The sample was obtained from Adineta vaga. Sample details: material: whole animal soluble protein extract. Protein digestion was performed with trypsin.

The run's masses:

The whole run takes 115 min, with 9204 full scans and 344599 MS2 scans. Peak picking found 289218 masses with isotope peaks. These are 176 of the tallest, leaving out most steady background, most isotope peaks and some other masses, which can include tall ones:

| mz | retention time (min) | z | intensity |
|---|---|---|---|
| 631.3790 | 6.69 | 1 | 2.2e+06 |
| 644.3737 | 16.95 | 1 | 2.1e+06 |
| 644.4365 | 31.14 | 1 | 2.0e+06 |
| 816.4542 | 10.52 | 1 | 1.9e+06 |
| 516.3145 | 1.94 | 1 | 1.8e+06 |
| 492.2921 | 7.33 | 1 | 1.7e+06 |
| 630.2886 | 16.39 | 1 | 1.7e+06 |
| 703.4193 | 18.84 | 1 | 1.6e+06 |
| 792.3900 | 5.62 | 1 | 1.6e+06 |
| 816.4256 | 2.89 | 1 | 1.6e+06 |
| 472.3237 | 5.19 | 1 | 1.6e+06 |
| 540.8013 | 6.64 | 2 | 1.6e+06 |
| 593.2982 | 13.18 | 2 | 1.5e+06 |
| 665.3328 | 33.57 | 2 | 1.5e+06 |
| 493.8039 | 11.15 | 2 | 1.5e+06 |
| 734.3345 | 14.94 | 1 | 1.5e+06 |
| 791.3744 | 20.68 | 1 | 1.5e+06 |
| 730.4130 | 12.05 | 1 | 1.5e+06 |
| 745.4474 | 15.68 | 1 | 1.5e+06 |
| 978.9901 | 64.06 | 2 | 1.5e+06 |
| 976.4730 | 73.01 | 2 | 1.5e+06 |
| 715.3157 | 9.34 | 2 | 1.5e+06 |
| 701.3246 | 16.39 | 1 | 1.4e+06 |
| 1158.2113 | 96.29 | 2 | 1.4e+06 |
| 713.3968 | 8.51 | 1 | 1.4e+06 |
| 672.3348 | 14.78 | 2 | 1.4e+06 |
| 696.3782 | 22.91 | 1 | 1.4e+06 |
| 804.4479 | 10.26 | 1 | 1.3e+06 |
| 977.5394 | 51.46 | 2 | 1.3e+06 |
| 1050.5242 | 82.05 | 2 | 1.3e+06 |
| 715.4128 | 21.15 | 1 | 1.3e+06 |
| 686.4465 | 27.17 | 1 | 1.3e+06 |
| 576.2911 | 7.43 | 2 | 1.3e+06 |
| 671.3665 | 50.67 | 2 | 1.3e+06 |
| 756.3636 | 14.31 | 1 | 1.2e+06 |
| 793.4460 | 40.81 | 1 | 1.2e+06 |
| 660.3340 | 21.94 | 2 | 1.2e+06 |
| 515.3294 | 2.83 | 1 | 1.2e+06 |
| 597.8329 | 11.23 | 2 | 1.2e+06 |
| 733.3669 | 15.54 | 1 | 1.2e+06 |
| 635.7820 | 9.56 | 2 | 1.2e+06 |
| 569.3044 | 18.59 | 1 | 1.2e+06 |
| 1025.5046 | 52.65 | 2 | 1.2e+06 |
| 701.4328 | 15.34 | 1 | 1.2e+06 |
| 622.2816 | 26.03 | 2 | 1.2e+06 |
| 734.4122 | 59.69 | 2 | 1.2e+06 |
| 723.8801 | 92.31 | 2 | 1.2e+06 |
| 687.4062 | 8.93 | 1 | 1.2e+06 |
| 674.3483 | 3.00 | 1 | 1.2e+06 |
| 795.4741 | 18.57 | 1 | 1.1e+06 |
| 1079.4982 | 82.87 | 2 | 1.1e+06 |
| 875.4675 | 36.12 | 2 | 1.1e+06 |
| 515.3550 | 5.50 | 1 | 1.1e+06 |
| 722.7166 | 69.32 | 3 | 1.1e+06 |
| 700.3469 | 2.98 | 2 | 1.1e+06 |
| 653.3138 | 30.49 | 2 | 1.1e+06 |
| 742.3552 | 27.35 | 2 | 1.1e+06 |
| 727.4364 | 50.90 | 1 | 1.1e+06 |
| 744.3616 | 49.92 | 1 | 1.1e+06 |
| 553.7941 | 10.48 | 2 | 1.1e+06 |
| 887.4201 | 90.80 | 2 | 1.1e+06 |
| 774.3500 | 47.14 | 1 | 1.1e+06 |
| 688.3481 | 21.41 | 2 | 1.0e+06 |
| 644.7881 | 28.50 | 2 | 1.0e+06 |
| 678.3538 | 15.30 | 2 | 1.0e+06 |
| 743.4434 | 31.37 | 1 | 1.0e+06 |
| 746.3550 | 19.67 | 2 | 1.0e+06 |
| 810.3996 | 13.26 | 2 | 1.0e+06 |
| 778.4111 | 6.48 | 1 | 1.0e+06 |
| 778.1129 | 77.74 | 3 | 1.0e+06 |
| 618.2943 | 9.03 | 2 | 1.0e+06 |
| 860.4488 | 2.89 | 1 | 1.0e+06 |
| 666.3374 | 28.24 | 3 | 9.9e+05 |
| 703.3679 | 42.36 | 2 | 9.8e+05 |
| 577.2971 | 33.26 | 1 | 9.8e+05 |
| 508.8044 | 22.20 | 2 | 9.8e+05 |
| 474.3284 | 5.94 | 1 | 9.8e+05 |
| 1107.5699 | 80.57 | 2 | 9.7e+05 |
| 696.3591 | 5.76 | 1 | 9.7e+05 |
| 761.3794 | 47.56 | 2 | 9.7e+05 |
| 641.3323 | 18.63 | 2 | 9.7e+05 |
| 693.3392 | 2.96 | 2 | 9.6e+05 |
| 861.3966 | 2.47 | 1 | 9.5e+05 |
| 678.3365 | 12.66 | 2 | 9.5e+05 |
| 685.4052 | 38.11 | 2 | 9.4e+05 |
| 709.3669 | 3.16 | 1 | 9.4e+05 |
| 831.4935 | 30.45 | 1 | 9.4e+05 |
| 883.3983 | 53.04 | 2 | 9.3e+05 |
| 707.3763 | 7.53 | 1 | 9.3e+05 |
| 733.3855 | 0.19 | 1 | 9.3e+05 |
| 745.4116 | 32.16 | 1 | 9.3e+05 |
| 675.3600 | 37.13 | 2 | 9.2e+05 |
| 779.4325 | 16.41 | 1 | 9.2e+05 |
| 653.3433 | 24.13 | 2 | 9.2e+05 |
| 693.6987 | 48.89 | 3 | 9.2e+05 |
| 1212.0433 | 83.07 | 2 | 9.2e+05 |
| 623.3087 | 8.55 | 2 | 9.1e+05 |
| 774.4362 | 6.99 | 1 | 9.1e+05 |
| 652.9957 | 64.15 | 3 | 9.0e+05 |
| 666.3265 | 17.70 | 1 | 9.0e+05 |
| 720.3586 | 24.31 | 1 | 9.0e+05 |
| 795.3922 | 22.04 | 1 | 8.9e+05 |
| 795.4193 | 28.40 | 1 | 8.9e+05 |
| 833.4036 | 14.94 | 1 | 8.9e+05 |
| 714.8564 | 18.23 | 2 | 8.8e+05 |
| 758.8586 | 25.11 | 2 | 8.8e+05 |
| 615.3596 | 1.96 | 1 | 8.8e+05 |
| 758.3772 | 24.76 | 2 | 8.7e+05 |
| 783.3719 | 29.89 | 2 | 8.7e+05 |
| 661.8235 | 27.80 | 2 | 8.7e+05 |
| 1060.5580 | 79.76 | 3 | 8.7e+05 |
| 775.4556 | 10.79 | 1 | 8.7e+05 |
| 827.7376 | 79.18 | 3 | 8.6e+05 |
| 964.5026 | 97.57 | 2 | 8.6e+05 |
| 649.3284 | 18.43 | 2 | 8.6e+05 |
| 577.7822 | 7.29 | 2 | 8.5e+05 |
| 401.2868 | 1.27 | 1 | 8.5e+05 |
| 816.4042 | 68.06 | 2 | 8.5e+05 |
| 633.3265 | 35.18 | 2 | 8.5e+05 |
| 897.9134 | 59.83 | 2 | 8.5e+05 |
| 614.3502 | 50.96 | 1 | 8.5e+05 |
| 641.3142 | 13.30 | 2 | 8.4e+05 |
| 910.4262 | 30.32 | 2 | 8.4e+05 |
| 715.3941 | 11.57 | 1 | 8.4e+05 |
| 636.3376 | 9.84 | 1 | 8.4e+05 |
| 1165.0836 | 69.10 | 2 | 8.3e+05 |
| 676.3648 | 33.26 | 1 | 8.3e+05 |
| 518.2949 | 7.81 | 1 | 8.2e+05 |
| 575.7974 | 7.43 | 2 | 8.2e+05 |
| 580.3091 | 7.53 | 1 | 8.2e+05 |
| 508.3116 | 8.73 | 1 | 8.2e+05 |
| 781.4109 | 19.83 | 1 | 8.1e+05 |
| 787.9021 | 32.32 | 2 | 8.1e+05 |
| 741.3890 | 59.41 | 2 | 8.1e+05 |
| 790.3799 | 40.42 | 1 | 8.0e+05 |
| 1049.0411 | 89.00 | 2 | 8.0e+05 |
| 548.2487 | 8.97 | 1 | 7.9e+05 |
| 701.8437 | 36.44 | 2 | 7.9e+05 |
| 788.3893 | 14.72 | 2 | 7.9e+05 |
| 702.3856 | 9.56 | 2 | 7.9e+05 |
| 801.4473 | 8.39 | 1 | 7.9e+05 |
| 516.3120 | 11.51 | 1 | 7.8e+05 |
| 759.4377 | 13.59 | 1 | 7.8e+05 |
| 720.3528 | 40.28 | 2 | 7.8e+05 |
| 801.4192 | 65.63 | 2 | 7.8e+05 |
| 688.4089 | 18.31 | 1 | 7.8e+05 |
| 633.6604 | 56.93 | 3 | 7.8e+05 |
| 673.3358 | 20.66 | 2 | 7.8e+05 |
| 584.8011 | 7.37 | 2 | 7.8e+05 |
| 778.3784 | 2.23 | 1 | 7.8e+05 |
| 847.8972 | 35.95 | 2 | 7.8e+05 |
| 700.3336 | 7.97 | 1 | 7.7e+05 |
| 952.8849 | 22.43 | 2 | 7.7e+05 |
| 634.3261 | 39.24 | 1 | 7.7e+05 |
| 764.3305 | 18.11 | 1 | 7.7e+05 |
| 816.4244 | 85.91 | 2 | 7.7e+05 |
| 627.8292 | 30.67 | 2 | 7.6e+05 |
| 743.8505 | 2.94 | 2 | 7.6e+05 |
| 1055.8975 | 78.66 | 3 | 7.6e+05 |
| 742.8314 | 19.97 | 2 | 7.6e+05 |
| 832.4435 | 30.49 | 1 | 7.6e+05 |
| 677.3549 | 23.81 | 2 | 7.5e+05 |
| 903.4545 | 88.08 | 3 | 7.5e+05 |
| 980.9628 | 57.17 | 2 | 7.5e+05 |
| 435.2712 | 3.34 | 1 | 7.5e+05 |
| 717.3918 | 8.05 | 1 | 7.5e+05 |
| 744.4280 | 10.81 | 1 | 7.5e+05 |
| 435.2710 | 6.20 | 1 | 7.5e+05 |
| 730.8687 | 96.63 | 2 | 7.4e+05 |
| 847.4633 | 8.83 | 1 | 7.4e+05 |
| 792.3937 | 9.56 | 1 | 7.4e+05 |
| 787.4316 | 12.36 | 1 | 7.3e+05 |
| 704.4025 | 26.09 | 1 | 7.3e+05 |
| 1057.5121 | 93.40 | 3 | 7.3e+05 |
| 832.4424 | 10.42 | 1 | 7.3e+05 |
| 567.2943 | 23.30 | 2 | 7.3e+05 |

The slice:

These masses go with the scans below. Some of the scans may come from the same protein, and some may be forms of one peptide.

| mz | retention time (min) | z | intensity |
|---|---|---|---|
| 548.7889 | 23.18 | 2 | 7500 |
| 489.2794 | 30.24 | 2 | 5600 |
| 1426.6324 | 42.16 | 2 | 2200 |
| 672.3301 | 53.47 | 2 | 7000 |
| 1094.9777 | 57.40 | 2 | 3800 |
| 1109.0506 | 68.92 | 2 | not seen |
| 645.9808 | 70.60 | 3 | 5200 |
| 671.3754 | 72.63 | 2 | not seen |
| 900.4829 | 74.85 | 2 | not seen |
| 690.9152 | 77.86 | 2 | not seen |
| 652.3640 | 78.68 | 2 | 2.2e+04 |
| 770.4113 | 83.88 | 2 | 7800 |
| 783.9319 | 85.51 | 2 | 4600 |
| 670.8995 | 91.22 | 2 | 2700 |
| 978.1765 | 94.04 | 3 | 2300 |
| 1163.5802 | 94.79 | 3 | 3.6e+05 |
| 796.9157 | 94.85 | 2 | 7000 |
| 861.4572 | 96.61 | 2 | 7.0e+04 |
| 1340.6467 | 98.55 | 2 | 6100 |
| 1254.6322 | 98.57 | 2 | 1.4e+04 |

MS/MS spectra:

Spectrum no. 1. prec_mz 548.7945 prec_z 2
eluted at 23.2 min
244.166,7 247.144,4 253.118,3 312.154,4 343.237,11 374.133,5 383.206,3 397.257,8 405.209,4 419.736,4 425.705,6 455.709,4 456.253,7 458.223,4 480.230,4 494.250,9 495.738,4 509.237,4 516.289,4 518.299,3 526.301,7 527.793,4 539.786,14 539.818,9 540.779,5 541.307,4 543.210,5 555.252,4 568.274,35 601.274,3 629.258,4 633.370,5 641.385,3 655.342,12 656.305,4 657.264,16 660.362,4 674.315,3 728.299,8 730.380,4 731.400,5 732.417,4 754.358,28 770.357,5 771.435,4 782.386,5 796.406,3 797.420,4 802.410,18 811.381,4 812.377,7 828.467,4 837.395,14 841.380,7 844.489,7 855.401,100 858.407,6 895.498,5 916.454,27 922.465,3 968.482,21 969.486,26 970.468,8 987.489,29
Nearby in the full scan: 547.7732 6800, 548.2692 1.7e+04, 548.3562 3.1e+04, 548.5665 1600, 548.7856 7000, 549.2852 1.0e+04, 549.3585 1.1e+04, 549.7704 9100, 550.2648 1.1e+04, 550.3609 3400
Identified fragments: {"b3": 343.237, "y3": 405.209, "precursor-H2O++": 539.786, "y4": 568.274, "y5": 754.358, "y6-H2O": 837.395, "y6": 855.401, "b7": 922.465, "y7": 968.482, "y7 M+1": 969.486}
First choice: KLTWYTER
How sure: 0.95
From: Suppressor of forked domain-containing protein (XAT740_LOCUS15701, A0A814K9X3, Adineta ricciae)

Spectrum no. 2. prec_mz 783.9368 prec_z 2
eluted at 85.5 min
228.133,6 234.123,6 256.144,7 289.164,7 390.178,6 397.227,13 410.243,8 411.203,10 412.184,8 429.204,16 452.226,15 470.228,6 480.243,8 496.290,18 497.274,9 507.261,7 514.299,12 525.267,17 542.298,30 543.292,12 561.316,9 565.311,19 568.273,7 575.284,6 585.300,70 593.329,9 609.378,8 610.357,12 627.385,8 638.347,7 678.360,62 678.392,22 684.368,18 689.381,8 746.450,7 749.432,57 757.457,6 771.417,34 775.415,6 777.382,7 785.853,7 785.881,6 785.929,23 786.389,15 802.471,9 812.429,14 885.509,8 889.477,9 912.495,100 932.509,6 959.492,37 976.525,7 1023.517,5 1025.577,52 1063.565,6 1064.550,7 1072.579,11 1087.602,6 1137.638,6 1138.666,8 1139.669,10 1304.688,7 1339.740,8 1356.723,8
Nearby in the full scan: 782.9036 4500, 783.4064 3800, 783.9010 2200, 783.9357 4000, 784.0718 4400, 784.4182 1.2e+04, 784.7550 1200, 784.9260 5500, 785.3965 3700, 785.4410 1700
Identified fragments: {"b2": 228.133, "y2": 289.164, "b4-H2O": 411.203, "b4-NH3": 412.184, "b4": 429.204, "y3": 452.226, "a5": 514.299, "b5-NH3": 525.267, "b5": 542.298, "y9-NH3++": 561.316, "y4": 565.311, "b6-NH3": 638.347, "y5": 678.392, "y6": 749.432, "precursor-NH3++": 775.415, "b8": 889.477, "y7": 912.495, "y8": 1025.577, "y9": 1138.666, "y9 M+1": 1139.669, "y11": 1339.740}
First choice: LNSNLIYALLYNR
How sure: 0.99
From: a variant or close relative of Suppressor of forked domain-containing protein (XAT740_LOCUS15701, A0A814K9X3, Adineta ricciae)
Probable co-eluting peptide: VLPWLFQVPPTDR, 2+, precursor 784.43. Ions: b4 496.290, y5 585.300, b5 609.378, y6 684.368, y7 812.429, y8 959.492, y9 1072.579

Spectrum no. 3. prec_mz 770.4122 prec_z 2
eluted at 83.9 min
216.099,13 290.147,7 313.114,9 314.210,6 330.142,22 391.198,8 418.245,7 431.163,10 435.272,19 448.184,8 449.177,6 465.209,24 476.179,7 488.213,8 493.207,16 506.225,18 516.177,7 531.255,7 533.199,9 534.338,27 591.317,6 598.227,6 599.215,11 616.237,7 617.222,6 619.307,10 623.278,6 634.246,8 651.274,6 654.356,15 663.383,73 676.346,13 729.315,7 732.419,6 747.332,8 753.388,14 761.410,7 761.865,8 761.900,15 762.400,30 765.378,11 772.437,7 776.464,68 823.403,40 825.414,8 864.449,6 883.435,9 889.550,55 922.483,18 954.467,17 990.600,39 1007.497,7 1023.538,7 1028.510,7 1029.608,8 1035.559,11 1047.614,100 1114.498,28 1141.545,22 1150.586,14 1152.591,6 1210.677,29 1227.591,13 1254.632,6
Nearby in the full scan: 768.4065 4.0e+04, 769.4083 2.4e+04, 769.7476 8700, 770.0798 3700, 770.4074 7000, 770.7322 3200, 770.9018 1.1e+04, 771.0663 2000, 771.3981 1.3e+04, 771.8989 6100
Identified fragments: {"b2": 216.099, "b3-NH3": 313.114, "b3": 330.142, "y3-NH3": 418.245, "y3": 435.272, "int NNYG": 449.177, "a4": 465.209, "b4-NH3": 476.179, "b4": 493.207, "b5-NH3": 533.199, "y4": 534.338, "a6": 623.278, "b6-NH3": 634.246, "b6": 651.274, "y11-NH3++": 654.356, "y5": 663.383, "b7-NH3": 747.332, "precursor-H2O++": 761.410, "precursor-NH3++": 761.900, "y6": 776.464, "y7": 889.550, "y8": 990.600, "y9-H2O": 1029.608, "y9": 1047.614, "y10": 1210.677}
First choice: TNNYGTLIEVFIR
How sure: 0.99
From: a variant or close relative of Suppressor of forked domain-containing protein (XAT740_LOCUS15701, A0A814K9X3, Adineta ricciae)
Probable co-eluting peptide: SLLLC(cam)ADMLTFTR, 2+, precursor 770.90. Ions: b3 314.210, y7 883.435, y8 954.467, y9 1114.498, y10 1227.591

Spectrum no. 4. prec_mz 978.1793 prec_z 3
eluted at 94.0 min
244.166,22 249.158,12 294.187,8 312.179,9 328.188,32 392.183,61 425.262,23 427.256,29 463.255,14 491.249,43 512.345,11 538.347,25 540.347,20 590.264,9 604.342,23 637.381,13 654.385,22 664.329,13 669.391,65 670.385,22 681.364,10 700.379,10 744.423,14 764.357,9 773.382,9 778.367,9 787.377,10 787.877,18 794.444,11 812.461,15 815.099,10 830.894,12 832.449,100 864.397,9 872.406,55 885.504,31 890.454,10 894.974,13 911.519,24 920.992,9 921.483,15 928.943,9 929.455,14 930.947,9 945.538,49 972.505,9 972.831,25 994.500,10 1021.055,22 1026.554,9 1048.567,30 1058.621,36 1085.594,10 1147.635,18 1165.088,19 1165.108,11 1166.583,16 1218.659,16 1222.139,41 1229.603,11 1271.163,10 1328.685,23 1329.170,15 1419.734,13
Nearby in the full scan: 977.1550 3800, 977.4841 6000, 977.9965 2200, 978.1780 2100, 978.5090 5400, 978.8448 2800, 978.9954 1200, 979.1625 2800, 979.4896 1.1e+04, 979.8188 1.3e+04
Identified fragments: {"a2": 249.158, "y2": 312.179, "int DVL": 328.188, "b3": 392.183, "y3": 425.262, "a4": 463.255, "b4": 491.249, "y4": 538.347, "b5": 604.342, "y5": 669.391, "y12++": 744.423, "b6": 764.357, "b13-H2O++": 778.367, "b13++": 787.377, "b13++ M+1": 787.877, "b14++": 830.894, "y6": 832.449, "b15-H2O++": 872.406, "y15++": 920.992, "b16-H2O++": 928.943, "b16-NH3++": 929.455, "y7": 945.538, "precursor-NH3+++": 972.505, "b17++": 994.500, "y17++": 1021.055, "y8": 1058.621, "y19++": 1165.088, "b10": 1229.603, "y21++": 1271.163, "y22++": 1328.685}
First choice: LYDVLC(cam)QTVHTDQSTLLLYMLLHR
How sure: 0.99
From: Suppressor of forked domain-containing protein (XAT740_LOCUS15701, A0A814K9X3, Adineta ricciae)

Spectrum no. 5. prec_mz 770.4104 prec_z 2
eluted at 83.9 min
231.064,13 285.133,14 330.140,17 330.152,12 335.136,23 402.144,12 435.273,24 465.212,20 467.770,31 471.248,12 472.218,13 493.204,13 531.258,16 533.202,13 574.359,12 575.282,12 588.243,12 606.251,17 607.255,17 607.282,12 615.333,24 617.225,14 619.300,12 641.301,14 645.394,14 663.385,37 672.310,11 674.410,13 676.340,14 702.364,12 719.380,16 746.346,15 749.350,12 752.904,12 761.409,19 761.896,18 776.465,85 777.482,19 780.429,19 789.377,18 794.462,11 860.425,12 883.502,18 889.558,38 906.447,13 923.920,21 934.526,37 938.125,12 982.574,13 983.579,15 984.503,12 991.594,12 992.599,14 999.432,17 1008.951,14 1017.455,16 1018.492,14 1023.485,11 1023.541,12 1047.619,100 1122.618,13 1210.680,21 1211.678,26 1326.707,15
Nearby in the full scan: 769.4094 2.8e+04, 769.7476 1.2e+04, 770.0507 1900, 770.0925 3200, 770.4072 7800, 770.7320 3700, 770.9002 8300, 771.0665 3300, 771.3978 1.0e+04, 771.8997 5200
The same precursor as scan 3 and at about the same time. The peaks in common include that scan's b3, b4, y3, y5, y6, y7, y9 and y10.
Identified fragments: {"b3": 330.140, "int NYG": 335.136, "y3": 435.273, "a4": 465.212, "b4": 493.204, "b5-NH3": 533.202, "y5": 663.385, "b7-H2O": 746.346, "precursor-H2O++": 761.409, "precursor-NH3++": 761.896, "y6": 776.465, "b8-NH3": 860.425, "y7": 889.558, "y9": 1047.619, "y10": 1210.680, "y10 M+1": 1211.678}
First choice: TNNYGTLIEVFIR
How sure: 0.99
From: a variant or close relative of Suppressor of forked domain-containing protein (XAT740_LOCUS15701, A0A814K9X3, Adineta ricciae)

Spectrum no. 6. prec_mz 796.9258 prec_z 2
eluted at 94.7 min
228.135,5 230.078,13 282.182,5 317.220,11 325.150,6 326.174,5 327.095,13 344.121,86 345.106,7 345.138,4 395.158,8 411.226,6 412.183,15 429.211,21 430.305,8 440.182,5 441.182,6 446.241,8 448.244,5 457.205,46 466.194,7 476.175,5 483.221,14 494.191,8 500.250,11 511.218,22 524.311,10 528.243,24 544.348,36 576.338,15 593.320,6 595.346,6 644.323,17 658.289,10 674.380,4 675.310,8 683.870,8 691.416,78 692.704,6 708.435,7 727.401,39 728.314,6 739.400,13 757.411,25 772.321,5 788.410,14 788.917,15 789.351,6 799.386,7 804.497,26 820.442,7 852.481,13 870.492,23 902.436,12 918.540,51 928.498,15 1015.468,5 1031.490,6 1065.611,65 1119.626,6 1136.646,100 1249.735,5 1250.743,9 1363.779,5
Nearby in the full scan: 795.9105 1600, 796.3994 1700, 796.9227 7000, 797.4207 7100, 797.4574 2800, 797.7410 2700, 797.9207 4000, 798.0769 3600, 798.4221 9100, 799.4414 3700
Identified fragments: {"int NI": 228.135, "b2": 230.078, "y3": 317.220, "b3-NH3": 327.095, "b3": 344.121, "a4": 429.211, "y4": 430.305, "b4-NH3": 440.182, "int NIAF": 446.241, "b4": 457.205, "a5": 500.250, "b5-NH3": 511.218, "b5": 528.243, "y5": 544.348, "b6-NH3": 658.289, "y6-NH3": 674.380, "b6": 675.310, "y6": 691.416, "b7-NH3": 772.321, "precursor-NH3++": 788.410, "precursor-NH3++ M+1": 788.917, "b7": 789.351, "y7": 804.497, "b8": 902.436, "y8": 918.540, "b9-H2O": 1031.490, "y9": 1065.611, "y10-NH3": 1119.626, "y10": 1136.646, "y11": 1249.735, "y12": 1363.779}
First choice: DNNIAFNIFNLGLK
How sure: 0.99
From: Suppressor of forked domain-containing protein (XAT740_LOCUS15701, A0A814K9X3, Adineta ricciae)

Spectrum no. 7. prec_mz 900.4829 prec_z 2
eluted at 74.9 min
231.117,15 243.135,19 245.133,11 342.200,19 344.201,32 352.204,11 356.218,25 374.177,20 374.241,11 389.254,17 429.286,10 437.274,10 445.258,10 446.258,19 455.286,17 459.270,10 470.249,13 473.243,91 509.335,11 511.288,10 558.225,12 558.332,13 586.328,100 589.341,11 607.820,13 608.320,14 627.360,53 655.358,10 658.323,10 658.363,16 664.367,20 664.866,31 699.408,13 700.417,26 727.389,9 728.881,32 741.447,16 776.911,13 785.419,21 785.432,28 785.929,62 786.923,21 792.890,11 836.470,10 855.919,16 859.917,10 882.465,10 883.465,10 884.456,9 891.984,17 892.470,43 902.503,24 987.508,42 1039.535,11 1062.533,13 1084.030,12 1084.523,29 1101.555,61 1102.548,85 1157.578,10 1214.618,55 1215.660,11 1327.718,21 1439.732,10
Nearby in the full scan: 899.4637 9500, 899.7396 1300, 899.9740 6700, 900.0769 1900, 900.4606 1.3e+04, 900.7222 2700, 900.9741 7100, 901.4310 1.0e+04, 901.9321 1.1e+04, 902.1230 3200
Identified fragments: {"b2": 231.117, "int LE": 243.135, "int VLE": 342.200, "b3": 344.201, "int LEI": 356.218, "y3": 389.254, "int VLEI": 455.286, "b4": 473.243, "a5": 558.332, "b5": 586.328, "y10++": 607.820, "y10++ M+1": 608.320, "y5": 627.360, "y11-H2O++": 655.358, "y11++": 664.367, "y11++ M+1": 664.866, "b6": 699.408, "y12++": 728.881, "y13-NH3++": 776.911, "y13++": 785.419, "b8-H2O": 882.465, "b8-NH3": 883.465, "y8": 987.508, "y9-NH3": 1084.523, "y9": 1101.555, "y10": 1214.618, "y11": 1327.718, "y12-NH3": 1439.732}
First choice: MVLEIINSC(cam)LTHTLR
How sure: 0.99
From: a variant or close relative of Suppressor of forked domain-containing protein (XAT740_LOCUS15701, A0A814K9X3, Adineta ricciae)

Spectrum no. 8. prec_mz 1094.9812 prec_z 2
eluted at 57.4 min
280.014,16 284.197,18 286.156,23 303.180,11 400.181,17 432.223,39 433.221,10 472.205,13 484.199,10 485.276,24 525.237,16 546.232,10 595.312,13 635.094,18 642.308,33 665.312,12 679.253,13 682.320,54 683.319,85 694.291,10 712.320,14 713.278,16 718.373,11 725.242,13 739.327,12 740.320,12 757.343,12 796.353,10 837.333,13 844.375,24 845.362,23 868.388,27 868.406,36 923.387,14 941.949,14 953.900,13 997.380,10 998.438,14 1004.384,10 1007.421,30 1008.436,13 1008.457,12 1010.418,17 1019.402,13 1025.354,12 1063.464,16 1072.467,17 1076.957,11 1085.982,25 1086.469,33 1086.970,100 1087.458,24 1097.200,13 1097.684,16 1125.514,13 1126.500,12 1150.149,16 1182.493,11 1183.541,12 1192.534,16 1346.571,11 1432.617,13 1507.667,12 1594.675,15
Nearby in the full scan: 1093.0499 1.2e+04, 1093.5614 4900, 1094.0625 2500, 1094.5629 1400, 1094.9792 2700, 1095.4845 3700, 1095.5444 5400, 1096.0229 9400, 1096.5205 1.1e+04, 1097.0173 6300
Identified fragments: {"y2-NH3": 286.156, "y2": 303.180, "b4": 400.181, "y3": 432.223, "int NDLE": 472.205, "b6": 642.308, "y5": 682.320, "b7-H2O": 739.327, "b7-NH3": 740.320, "b7": 757.343, "b8": 844.375, "y6": 868.388, "b9": 1007.421, "precursor-H2O++": 1085.982, "precursor-NH3++": 1086.469, "y8": 1125.514, "b11": 1192.534, "y11": 1432.617, "b13": 1507.667, "b14": 1594.675}
First choice: AVNDLEDSYGQEWSYEQR
How sure: 0.99
From: Sodium/potassium-transporting ATPase subunit alpha (XAT740_LOCUS4911, A0A813VAF1, Adineta ricciae)

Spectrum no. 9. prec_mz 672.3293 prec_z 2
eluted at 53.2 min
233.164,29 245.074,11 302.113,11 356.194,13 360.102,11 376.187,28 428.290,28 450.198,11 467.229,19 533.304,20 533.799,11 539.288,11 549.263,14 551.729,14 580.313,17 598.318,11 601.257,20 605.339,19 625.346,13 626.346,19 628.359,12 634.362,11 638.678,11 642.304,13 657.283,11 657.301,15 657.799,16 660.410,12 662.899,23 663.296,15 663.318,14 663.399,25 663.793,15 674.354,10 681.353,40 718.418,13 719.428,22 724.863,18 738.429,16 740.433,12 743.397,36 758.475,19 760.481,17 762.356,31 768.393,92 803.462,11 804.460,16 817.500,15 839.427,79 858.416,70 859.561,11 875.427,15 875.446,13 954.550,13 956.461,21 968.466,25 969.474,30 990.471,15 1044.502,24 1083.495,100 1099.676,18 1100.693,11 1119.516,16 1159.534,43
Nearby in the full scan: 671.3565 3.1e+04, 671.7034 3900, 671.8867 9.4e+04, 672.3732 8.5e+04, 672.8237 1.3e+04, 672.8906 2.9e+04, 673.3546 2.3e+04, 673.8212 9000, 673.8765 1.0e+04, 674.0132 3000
Identified fragments: {"a2": 233.164, "b3": 376.187, "y3-NH3": 450.198, "y3": 467.229, "y4": 580.313, "b6": 663.296, "precursor-H2O++": 663.318, "y5": 681.353, "y6": 768.393, "y7": 839.427, "y8": 968.466, "y9": 1083.495}
First choice: FLDEASTLYER
How sure: 0.99
From: Suppressor of forked domain-containing protein (XAT740_LOCUS15701, A0A814K9X3, Adineta ricciae)
Probable co-eluting peptide: FIQHVIPVFSR, 2+, precursor 671.89. Ions: y5 605.339, b5 625.346, b6 738.429, y8 954.550

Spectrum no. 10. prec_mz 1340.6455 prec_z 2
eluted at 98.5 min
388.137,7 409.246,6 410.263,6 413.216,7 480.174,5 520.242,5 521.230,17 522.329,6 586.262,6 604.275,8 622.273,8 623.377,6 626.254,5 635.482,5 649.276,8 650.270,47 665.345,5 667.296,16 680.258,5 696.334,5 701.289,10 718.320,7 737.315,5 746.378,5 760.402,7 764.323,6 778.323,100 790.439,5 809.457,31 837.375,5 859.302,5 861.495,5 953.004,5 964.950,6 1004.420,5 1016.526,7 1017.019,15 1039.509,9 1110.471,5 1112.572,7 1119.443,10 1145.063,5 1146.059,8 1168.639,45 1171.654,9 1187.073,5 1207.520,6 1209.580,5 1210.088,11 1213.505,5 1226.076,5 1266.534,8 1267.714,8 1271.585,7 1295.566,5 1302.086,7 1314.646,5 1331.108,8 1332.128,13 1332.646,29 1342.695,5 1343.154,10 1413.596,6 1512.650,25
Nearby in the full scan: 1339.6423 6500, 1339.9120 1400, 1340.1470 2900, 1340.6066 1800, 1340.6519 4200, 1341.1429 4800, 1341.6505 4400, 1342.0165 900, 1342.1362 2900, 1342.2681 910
Identified fragments: {"int EEE": 388.137, "y3": 409.246, "b4": 521.230, "y4": 522.329, "a5": 622.273, "y5": 623.377, "b5": 650.270, "int PYVWTL": 760.402, "b6": 778.323, "y6": 809.457, "b8": 1004.420, "b9": 1119.443, "y18++": 1145.063, "y9": 1168.639, "y19++": 1209.580, "y19++ M+1": 1210.088, "b10": 1266.534, "y10": 1267.714, "precursor-NH3++": 1332.128, "b11": 1413.596, "b12": 1512.650}
First choice: YVEEEQPEDFFVPYVWTLVYK
How sure: 0.99
From: a variant or close relative of Suppressor of forked domain-containing protein (XAT740_LOCUS15701, A0A814K9X3, Adineta ricciae)

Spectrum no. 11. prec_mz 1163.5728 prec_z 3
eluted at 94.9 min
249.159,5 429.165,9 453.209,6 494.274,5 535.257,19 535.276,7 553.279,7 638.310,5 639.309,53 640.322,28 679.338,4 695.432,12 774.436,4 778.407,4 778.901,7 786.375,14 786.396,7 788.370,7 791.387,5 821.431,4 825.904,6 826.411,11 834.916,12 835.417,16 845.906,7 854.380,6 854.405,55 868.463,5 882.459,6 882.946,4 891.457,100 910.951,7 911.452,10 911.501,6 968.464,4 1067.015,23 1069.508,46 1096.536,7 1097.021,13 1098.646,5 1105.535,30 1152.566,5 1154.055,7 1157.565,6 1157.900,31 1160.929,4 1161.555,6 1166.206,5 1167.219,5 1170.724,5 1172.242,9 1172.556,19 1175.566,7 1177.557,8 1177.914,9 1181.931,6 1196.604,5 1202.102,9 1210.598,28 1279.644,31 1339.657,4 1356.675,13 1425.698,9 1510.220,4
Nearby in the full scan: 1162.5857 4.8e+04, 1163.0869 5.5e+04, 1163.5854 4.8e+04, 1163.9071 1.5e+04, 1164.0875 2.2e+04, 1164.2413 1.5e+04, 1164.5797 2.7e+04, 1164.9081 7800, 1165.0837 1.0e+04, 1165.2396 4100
Identified fragments: {"y3": 453.209, "int PLPW": 494.274, "y8++": 535.257, "int PTNLPD": 638.310, "y5": 639.309, "y10++": 640.322, "b6": 695.432, "y6": 786.375, "b15-H2O++": 825.904, "b15-NH3++": 826.411, "b15++": 834.916, "b15++ M+1": 835.417, "y14++": 854.405, "b16-H2O++": 882.459, "b16-NH3++": 882.946, "b16++": 891.457, "y15++": 910.951, "y15++ M+1": 911.452, "b8": 911.501, "y18++": 1067.015, "y8": 1069.508, "b20-H2O++": 1096.536, "b20-NH3++": 1097.021, "b20++": 1105.535, "b21++": 1154.055, "precursor-H2O+++": 1157.565, "precursor-NH3+++": 1157.900, "b22-NH3++": 1202.102, "b22++": 1210.598, "y10": 1279.644, "b12-NH3": 1339.657, "b12": 1356.675, "b25++": 1425.698, "b27-NH3++": 1510.220}
First choice: LALLHFTDTQDTPTNLPDSEPLPWFSVDYR
How sure: 0.90
From: Suppressor of forked domain-containing protein (XAT740_LOCUS15701, A0A814K9X3, Adineta ricciae)

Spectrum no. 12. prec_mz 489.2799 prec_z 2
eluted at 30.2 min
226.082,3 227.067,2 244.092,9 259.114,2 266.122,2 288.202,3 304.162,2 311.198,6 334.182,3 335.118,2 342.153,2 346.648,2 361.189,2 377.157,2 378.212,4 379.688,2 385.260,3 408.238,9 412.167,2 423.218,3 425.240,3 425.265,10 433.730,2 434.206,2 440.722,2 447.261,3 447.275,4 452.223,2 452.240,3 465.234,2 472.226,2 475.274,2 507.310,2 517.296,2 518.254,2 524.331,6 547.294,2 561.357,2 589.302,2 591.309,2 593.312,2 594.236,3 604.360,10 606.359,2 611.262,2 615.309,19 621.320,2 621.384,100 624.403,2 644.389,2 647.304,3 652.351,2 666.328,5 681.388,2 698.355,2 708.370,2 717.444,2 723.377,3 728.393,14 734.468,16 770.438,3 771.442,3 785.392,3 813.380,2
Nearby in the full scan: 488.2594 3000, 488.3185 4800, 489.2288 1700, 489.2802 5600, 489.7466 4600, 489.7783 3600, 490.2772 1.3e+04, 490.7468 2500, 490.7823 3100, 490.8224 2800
Identified fragments: {"b2-H2O": 226.082, "b2-NH3": 227.067, "b2": 244.092, "y2": 288.202, "y5++": 311.198, "y3-NH3": 408.238, "y3": 425.265, "int IPVH": 447.275, "y4-NH3": 507.310, "y4": 524.331, "y5-NH3": 604.360, "y5": 621.384, "y6-NH3": 717.444, "y6": 734.468}
First choice: DQIPVHLR
How sure: 0.90
From: rRNA biogenesis protein RRP36 (JYZ213_LOCUS7970, A0A813W4Q0, Adineta steineri)

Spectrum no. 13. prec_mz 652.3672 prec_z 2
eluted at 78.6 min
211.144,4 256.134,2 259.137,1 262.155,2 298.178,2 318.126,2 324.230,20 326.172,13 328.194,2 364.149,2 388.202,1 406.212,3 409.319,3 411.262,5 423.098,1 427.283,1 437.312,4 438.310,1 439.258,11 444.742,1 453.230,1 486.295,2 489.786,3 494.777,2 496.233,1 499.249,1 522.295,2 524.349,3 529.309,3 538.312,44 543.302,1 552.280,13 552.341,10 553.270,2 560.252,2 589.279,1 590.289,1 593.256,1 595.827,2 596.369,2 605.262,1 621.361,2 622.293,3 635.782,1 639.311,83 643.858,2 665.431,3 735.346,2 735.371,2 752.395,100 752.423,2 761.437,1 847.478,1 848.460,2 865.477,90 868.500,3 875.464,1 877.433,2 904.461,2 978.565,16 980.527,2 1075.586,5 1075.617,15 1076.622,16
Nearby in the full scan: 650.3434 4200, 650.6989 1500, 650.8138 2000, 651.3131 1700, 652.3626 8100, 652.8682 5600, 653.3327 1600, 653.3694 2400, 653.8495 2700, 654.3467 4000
Identified fragments: {"int PL": 211.144, "a3": 298.178, "int PLL": 324.230, "b3": 326.172, "int SEF": 364.149, "y3-NH3": 406.212, "a4": 411.262, "int PLLI": 437.312, "b4": 439.258, "y8++": 489.786, "a5": 524.349, "y9-H2O++": 529.309, "y9++": 538.312, "y4": 552.280, "b5": 552.341, "y10++": 595.827, "y5": 639.311, "precursor-NH3++": 643.858, "b6": 665.431, "y6-NH3": 735.371, "y6": 752.395, "y7-H2O": 847.478, "y7-NH3": 848.460, "y7": 865.477, "y8": 978.565, "y9": 1075.617, "y9 M+1": 1076.622}
First choice: LDPLLISEFTR
How sure: 0.50
Competing matches: LDPILISEFTR, 0.50
The I/L forms fit the peaks equally well.
From: Suppressor of forked domain-containing protein (XAT740_LOCUS15701, A0A814K9X3, Adineta ricciae)

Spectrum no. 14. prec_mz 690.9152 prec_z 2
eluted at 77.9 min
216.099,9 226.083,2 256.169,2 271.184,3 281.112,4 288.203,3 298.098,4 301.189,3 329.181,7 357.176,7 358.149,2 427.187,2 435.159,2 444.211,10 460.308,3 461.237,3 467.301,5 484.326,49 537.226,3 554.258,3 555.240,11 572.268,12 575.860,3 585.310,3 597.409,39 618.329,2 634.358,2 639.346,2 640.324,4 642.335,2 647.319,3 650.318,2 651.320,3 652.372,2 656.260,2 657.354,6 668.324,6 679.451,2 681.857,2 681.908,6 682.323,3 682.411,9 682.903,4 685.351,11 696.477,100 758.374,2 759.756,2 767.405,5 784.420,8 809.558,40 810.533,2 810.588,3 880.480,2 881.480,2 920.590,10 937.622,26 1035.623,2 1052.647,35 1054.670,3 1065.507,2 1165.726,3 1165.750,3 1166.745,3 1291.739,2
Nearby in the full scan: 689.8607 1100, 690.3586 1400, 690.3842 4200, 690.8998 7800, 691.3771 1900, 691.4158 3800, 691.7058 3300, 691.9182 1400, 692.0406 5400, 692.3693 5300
Identified fragments: {"b2": 216.099, "y2": 288.203, "a3": 301.189, "b3": 329.181, "int IDQ": 357.176, "b4-NH3": 427.187, "b4": 444.211, "y4-NH3": 467.301, "y4": 484.326, "b5-H2O": 554.258, "b5-NH3": 555.240, "b5": 572.268, "y5": 597.409, "a6": 657.354, "b6-NH3": 668.324, "y6-NH3": 679.451, "precursor-H2O++": 681.908, "precursor-H2O++ M+1": 682.411, "b6": 685.351, "y6": 696.477, "b7": 784.420, "y7": 809.558, "b8-NH3": 880.480, "b8-NH3 M+1": 881.480, "y8-NH3": 920.590, "y8": 937.622, "y9-NH3": 1035.623, "y9": 1052.647, "y10": 1165.726}
First choice: TNIDQIVLPVLR
How sure: 0.99
From: Suppressor of forked domain-containing protein (XAT740_LOCUS15701, A0A814K9X3, Adineta ricciae)

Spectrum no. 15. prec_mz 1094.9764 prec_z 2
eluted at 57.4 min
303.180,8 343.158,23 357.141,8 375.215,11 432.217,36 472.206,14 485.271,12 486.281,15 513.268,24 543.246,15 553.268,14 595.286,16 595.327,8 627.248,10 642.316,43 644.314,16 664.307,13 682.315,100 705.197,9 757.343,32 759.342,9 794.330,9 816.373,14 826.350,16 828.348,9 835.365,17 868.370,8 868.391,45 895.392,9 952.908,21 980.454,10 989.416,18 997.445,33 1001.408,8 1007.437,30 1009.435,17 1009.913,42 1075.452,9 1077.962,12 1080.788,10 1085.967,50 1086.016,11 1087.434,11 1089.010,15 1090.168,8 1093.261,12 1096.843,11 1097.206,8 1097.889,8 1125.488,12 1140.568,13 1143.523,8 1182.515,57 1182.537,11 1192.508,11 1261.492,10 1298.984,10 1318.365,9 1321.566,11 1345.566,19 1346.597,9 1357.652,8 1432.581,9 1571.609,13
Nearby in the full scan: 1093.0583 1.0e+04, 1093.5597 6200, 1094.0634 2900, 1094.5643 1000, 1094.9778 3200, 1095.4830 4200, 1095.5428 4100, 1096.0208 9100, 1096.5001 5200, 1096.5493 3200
Same precursor as scan 8 and at about the same time. Shared peaks include that scan's b6, b7, b9, b11, y2, y3, y5 and y6.
Identified fragments: {"y2": 303.180, "y3": 432.217, "int NDLE": 472.206, "a5": 485.271, "b5": 513.268, "y4": 595.286, "b6": 642.316, "y5-H2O": 664.307, "y5": 682.315, "b7": 757.343, "b8-H2O": 826.350, "y6": 868.391, "y14++": 895.392, "y15++": 952.908, "b9-H2O": 989.416, "y7": 997.445, "y16-NH3++": 1001.408, "b9": 1007.437, "y16++": 1009.913, "precursor-H2O++": 1085.967, "y8": 1125.488, "y9": 1182.515, "b11": 1192.508, "b12": 1321.566, "y10": 1345.566}
First choice: AVNDLEDSYGQEWSYEQR
How sure: 0.99
From: Sodium/potassium-transporting ATPase subunit alpha (XAT740_LOCUS4911, A0A813VAF1, Adineta ricciae)

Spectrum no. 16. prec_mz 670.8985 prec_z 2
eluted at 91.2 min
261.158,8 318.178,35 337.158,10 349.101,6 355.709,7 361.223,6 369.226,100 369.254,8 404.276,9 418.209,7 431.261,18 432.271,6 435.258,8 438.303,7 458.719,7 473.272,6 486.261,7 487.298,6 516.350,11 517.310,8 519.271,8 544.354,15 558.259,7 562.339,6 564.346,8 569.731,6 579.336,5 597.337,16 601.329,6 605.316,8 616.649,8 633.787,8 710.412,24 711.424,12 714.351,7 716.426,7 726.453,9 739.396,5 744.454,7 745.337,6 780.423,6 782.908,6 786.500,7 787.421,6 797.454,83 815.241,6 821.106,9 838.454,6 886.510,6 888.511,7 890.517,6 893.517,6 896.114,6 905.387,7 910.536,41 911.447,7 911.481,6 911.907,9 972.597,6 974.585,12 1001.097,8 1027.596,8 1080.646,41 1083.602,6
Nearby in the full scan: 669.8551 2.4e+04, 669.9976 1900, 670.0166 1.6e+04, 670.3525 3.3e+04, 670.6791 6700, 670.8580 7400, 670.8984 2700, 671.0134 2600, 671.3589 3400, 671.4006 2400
Identified fragments: {"b2": 261.158, "b3": 318.178, "y6++": 355.709, "y3": 369.226, "b4": 431.261, "a5": 516.350, "b5": 544.354, "y5-H2O": 579.336, "y5": 597.337, "y6": 710.412, "b7-H2O": 726.453, "b7": 744.454, "y7-NH3": 780.423, "y7": 797.454, "y8-NH3": 893.517, "y8": 910.536, "y10": 1080.646}
First choice: FLGLISLIDPPR
How sure: 0.99
From: Sodium/potassium-transporting ATPase subunit alpha (XAT740_LOCUS4911, A0A813VAF1, Adineta ricciae)

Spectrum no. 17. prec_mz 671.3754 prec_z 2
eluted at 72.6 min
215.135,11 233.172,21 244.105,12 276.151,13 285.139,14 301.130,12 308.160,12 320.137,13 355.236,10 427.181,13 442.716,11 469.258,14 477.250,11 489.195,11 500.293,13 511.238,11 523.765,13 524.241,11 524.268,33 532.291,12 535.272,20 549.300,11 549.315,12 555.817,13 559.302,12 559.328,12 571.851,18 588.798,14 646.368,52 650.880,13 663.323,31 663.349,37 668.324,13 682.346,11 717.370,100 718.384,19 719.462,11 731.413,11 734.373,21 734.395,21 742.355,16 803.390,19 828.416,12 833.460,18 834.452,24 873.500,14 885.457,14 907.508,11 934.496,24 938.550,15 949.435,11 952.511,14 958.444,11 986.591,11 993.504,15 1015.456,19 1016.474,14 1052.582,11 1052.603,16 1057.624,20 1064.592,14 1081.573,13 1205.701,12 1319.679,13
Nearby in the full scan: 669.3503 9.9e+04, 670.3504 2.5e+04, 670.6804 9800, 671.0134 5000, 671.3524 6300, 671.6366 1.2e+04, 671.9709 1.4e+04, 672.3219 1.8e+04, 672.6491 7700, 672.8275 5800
Identified fragments: {"b2": 285.139, "b4": 469.258, "y4-NH3": 532.291, "y4": 549.315, "y5": 646.368, "y7": 873.500, "y8": 986.591, "y9": 1057.624}
First choice: HFALNLPIFNR
How sure: 0.85
Competing matches: something unlisted, 0.15
From: Carrier domain-containing protein (XAT740_LOCUS46873, A0A816A6A4, Adineta ricciae)

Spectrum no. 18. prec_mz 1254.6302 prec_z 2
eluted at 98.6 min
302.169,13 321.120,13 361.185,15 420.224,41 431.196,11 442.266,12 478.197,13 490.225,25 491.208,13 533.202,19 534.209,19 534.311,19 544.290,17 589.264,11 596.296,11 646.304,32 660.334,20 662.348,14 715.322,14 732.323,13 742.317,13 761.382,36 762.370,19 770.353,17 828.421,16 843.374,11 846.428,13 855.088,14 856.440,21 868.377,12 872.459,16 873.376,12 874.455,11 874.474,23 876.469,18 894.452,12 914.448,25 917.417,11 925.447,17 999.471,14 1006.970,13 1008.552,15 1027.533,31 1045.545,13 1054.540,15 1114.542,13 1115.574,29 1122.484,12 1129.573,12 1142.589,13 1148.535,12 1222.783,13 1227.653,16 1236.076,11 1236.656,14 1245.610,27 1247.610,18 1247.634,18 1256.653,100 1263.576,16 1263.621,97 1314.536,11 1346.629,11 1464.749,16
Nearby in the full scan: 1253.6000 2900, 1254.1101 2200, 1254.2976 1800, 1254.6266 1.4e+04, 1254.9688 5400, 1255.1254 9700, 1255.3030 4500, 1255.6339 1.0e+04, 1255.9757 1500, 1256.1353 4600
Identified fragments: {"y3": 361.185, "y4": 490.225, "b5": 533.202, "y6": 660.334, "y7": 761.382, "b8": 872.459, "precursor-H2O++": 1245.610}
First choice: QASDMILLDDNFASIITGIEEGR
How sure: 0.90
From: Sodium/potassium-transporting ATPase subunit alpha (XAT740_LOCUS4911, A0A813VAF1, Adineta ricciae)

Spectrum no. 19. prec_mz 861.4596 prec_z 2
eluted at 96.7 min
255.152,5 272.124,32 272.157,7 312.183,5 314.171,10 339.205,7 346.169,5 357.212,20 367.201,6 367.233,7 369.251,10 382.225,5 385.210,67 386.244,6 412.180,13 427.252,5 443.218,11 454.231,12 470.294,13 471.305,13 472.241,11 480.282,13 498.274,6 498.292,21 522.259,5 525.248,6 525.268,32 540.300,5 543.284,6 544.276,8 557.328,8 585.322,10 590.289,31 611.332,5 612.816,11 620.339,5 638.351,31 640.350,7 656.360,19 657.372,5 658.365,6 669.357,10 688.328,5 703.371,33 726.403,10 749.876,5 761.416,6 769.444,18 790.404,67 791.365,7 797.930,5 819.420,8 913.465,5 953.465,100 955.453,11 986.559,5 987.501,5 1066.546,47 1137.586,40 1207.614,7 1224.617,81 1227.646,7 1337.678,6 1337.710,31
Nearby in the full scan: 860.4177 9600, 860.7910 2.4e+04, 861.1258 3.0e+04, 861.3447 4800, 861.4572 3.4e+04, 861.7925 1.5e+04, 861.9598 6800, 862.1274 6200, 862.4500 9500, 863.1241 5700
Identified fragments: {"b3": 272.124, "a4": 357.212, "b4-H2O": 367.201, "int AALI": 369.251, "b4": 385.210, "y3": 443.218, "a5": 470.294, "b5-H2O": 480.282, "b5": 498.292, "y8-NH3++": 525.268, "a6": 557.328, "b6": 585.322, "y4": 590.289, "y10++": 612.816, "b7-H2O": 638.351, "b7": 656.360, "y11++": 669.357, "y5": 703.371, "y13++": 761.416, "b8": 769.444, "y6": 790.404, "y7": 953.465, "y8": 1066.546, "y9": 1137.586, "y10": 1224.617, "y11": 1337.710}
First choice: EAALISAIYSIFMHR
How sure: 0.99
From: Suppressor of forked domain-containing protein (XAT740_LOCUS15701, A0A814K9X3, Adineta ricciae)

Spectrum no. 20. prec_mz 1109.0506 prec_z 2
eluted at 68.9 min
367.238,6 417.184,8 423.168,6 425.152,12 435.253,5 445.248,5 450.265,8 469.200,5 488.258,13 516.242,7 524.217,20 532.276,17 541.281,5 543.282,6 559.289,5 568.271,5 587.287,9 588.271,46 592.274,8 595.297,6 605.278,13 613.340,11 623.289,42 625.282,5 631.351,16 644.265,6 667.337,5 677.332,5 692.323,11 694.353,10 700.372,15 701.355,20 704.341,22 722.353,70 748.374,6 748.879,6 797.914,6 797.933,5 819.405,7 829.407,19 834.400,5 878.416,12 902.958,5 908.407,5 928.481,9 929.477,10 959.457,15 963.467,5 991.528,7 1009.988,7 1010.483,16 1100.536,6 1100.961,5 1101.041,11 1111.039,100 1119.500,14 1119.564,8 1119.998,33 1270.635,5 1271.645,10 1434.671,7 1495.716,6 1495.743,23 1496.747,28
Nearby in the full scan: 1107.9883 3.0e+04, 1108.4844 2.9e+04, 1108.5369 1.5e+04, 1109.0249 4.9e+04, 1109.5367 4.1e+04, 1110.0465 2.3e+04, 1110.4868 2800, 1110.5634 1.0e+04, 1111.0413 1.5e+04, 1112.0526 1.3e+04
Identified fragments: none
First choice: no confident match

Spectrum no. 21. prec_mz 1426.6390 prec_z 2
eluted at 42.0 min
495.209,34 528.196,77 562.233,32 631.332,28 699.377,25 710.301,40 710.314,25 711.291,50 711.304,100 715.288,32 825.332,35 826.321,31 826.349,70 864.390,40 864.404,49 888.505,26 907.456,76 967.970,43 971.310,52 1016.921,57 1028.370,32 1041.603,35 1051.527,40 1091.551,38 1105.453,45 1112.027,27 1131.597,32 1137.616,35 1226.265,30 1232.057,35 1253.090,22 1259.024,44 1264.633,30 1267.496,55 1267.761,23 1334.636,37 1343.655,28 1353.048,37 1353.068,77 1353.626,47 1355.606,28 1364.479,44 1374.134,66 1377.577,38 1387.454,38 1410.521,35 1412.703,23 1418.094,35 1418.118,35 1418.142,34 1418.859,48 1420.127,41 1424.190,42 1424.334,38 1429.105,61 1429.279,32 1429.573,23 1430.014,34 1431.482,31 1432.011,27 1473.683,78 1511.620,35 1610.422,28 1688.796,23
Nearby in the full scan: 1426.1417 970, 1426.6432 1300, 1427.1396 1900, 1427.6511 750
Identified fragments: none
First choice: no reliable match

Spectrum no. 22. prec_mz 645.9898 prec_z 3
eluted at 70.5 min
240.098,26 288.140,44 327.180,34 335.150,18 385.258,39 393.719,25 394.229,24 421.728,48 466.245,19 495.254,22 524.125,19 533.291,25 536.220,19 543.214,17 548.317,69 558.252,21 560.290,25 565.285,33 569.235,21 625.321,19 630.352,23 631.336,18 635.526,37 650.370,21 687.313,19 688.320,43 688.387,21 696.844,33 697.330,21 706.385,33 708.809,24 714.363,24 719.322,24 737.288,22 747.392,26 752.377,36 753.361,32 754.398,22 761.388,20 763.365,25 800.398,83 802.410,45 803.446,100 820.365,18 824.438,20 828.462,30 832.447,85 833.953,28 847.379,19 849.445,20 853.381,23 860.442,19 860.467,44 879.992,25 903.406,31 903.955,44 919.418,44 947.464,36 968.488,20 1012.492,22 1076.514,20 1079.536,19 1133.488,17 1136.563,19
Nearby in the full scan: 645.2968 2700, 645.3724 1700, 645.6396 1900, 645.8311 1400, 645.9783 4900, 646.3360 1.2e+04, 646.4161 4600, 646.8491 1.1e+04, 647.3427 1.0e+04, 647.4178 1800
Identified fragments: {"b6-H2O++": 335.150, "y3": 385.258, "y8-H2O++": 421.728, "y9++": 495.254, "y4": 548.317, "b10-H2O++": 558.252, "y11++": 625.321, "b6": 687.313, "y6-H2O": 688.387, "y6": 706.385, "b7": 800.398, "y7": 803.446, "y8": 860.467, "b8": 947.464, "precursor++": 968.488, "b9": 1076.514, "y10": 1136.563}
First choice: KAGDEWLFEGPGTYIPR
How sure: 0.99
From: Major vault protein (XAT740_LOCUS4126, A0A813UIZ2, Adineta ricciae)

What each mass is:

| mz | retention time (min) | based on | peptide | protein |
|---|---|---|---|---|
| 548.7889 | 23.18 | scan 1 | KLTWYTER | Suppressor of forked domain-containing protein (A0A814K9X3) |
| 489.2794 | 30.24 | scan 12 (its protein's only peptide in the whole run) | DQIPVHLR | rRNA biogenesis protein RRP36 (A0A813W4Q0) (rests on one peptide) |
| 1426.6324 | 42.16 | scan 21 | unassigned | - |
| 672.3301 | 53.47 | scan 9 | FLDEASTLYER | Suppressor of forked domain-containing protein (A0A814K9X3) |
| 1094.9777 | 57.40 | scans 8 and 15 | AVNDLEDSYGQEWSYEQR | Sodium/potassium-transporting ATPase subunit alpha (A0A813VAF1) |
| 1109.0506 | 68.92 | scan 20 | unassigned | - |
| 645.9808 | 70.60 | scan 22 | KAGDEWLFEGPGTYIPR | Major vault protein (A0A813UIZ2) |
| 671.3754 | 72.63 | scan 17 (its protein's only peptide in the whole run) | HFALNLPIFNR | Carrier domain-containing protein (A0A816A6A4) (rests on one peptide) |
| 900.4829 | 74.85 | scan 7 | MVLEIINSC(cam)LTHTLR | a variant or close relative of Suppressor of forked domain-containing protein (A0A814K9X3) |
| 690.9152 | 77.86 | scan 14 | TNIDQIVLPVLR | Suppressor of forked domain-containing protein (A0A814K9X3) |
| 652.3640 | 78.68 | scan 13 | LDPLLISEFTR (I or L uncertain) | Suppressor of forked domain-containing protein (A0A814K9X3) |
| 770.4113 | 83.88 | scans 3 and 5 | TNNYGTLIEVFIR | a variant or close relative of Suppressor of forked domain-containing protein (A0A814K9X3) |
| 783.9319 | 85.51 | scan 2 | LNSNLIYALLYNR | a variant or close relative of Suppressor of forked domain-containing protein (A0A814K9X3) |
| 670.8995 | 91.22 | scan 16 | FLGLISLIDPPR | Sodium/potassium-transporting ATPase subunit alpha (A0A813VAF1) |
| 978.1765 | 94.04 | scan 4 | LYDVLC(cam)QTVHTDQSTLLLYMLLHR | Suppressor of forked domain-containing protein (A0A814K9X3) |
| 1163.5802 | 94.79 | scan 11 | LALLHFTDTQDTPTNLPDSEPLPWFSVDYR | Suppressor of forked domain-containing protein (A0A814K9X3) |
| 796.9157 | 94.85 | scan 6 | DNNIAFNIFNLGLK | Suppressor of forked domain-containing protein (A0A814K9X3) |
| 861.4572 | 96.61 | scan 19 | EAALISAIYSIFMHR | Suppressor of forked domain-containing protein (A0A814K9X3) |
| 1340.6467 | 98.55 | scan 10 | YVEEEQPEDFFVPYVWTLVYK | a variant or close relative of Suppressor of forked domain-containing protein (A0A814K9X3) |
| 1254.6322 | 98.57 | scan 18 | QASDMILLDDNFASIITGIEEGR | Sodium/potassium-transporting ATPase subunit alpha (A0A813VAF1) |

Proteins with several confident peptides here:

- Scans 1, 2, 3, 4, 5, 6, 7, 9, 10, 11, 13, 14 and 19: 12 peptides of Suppressor of forked domain-containing protein (XAT740_LOCUS15701, A0A814K9X3, Adineta ricciae) or of its close relatives.
- Scans 8, 15, 16 and 18: 3 peptides of Sodium/potassium-transporting ATPase subunit alpha (XAT740_LOCUS4911, A0A813VAF1, Adineta ricciae). These scans cover residues 578-589, 729-751 and 879-896 of its 1008 residues.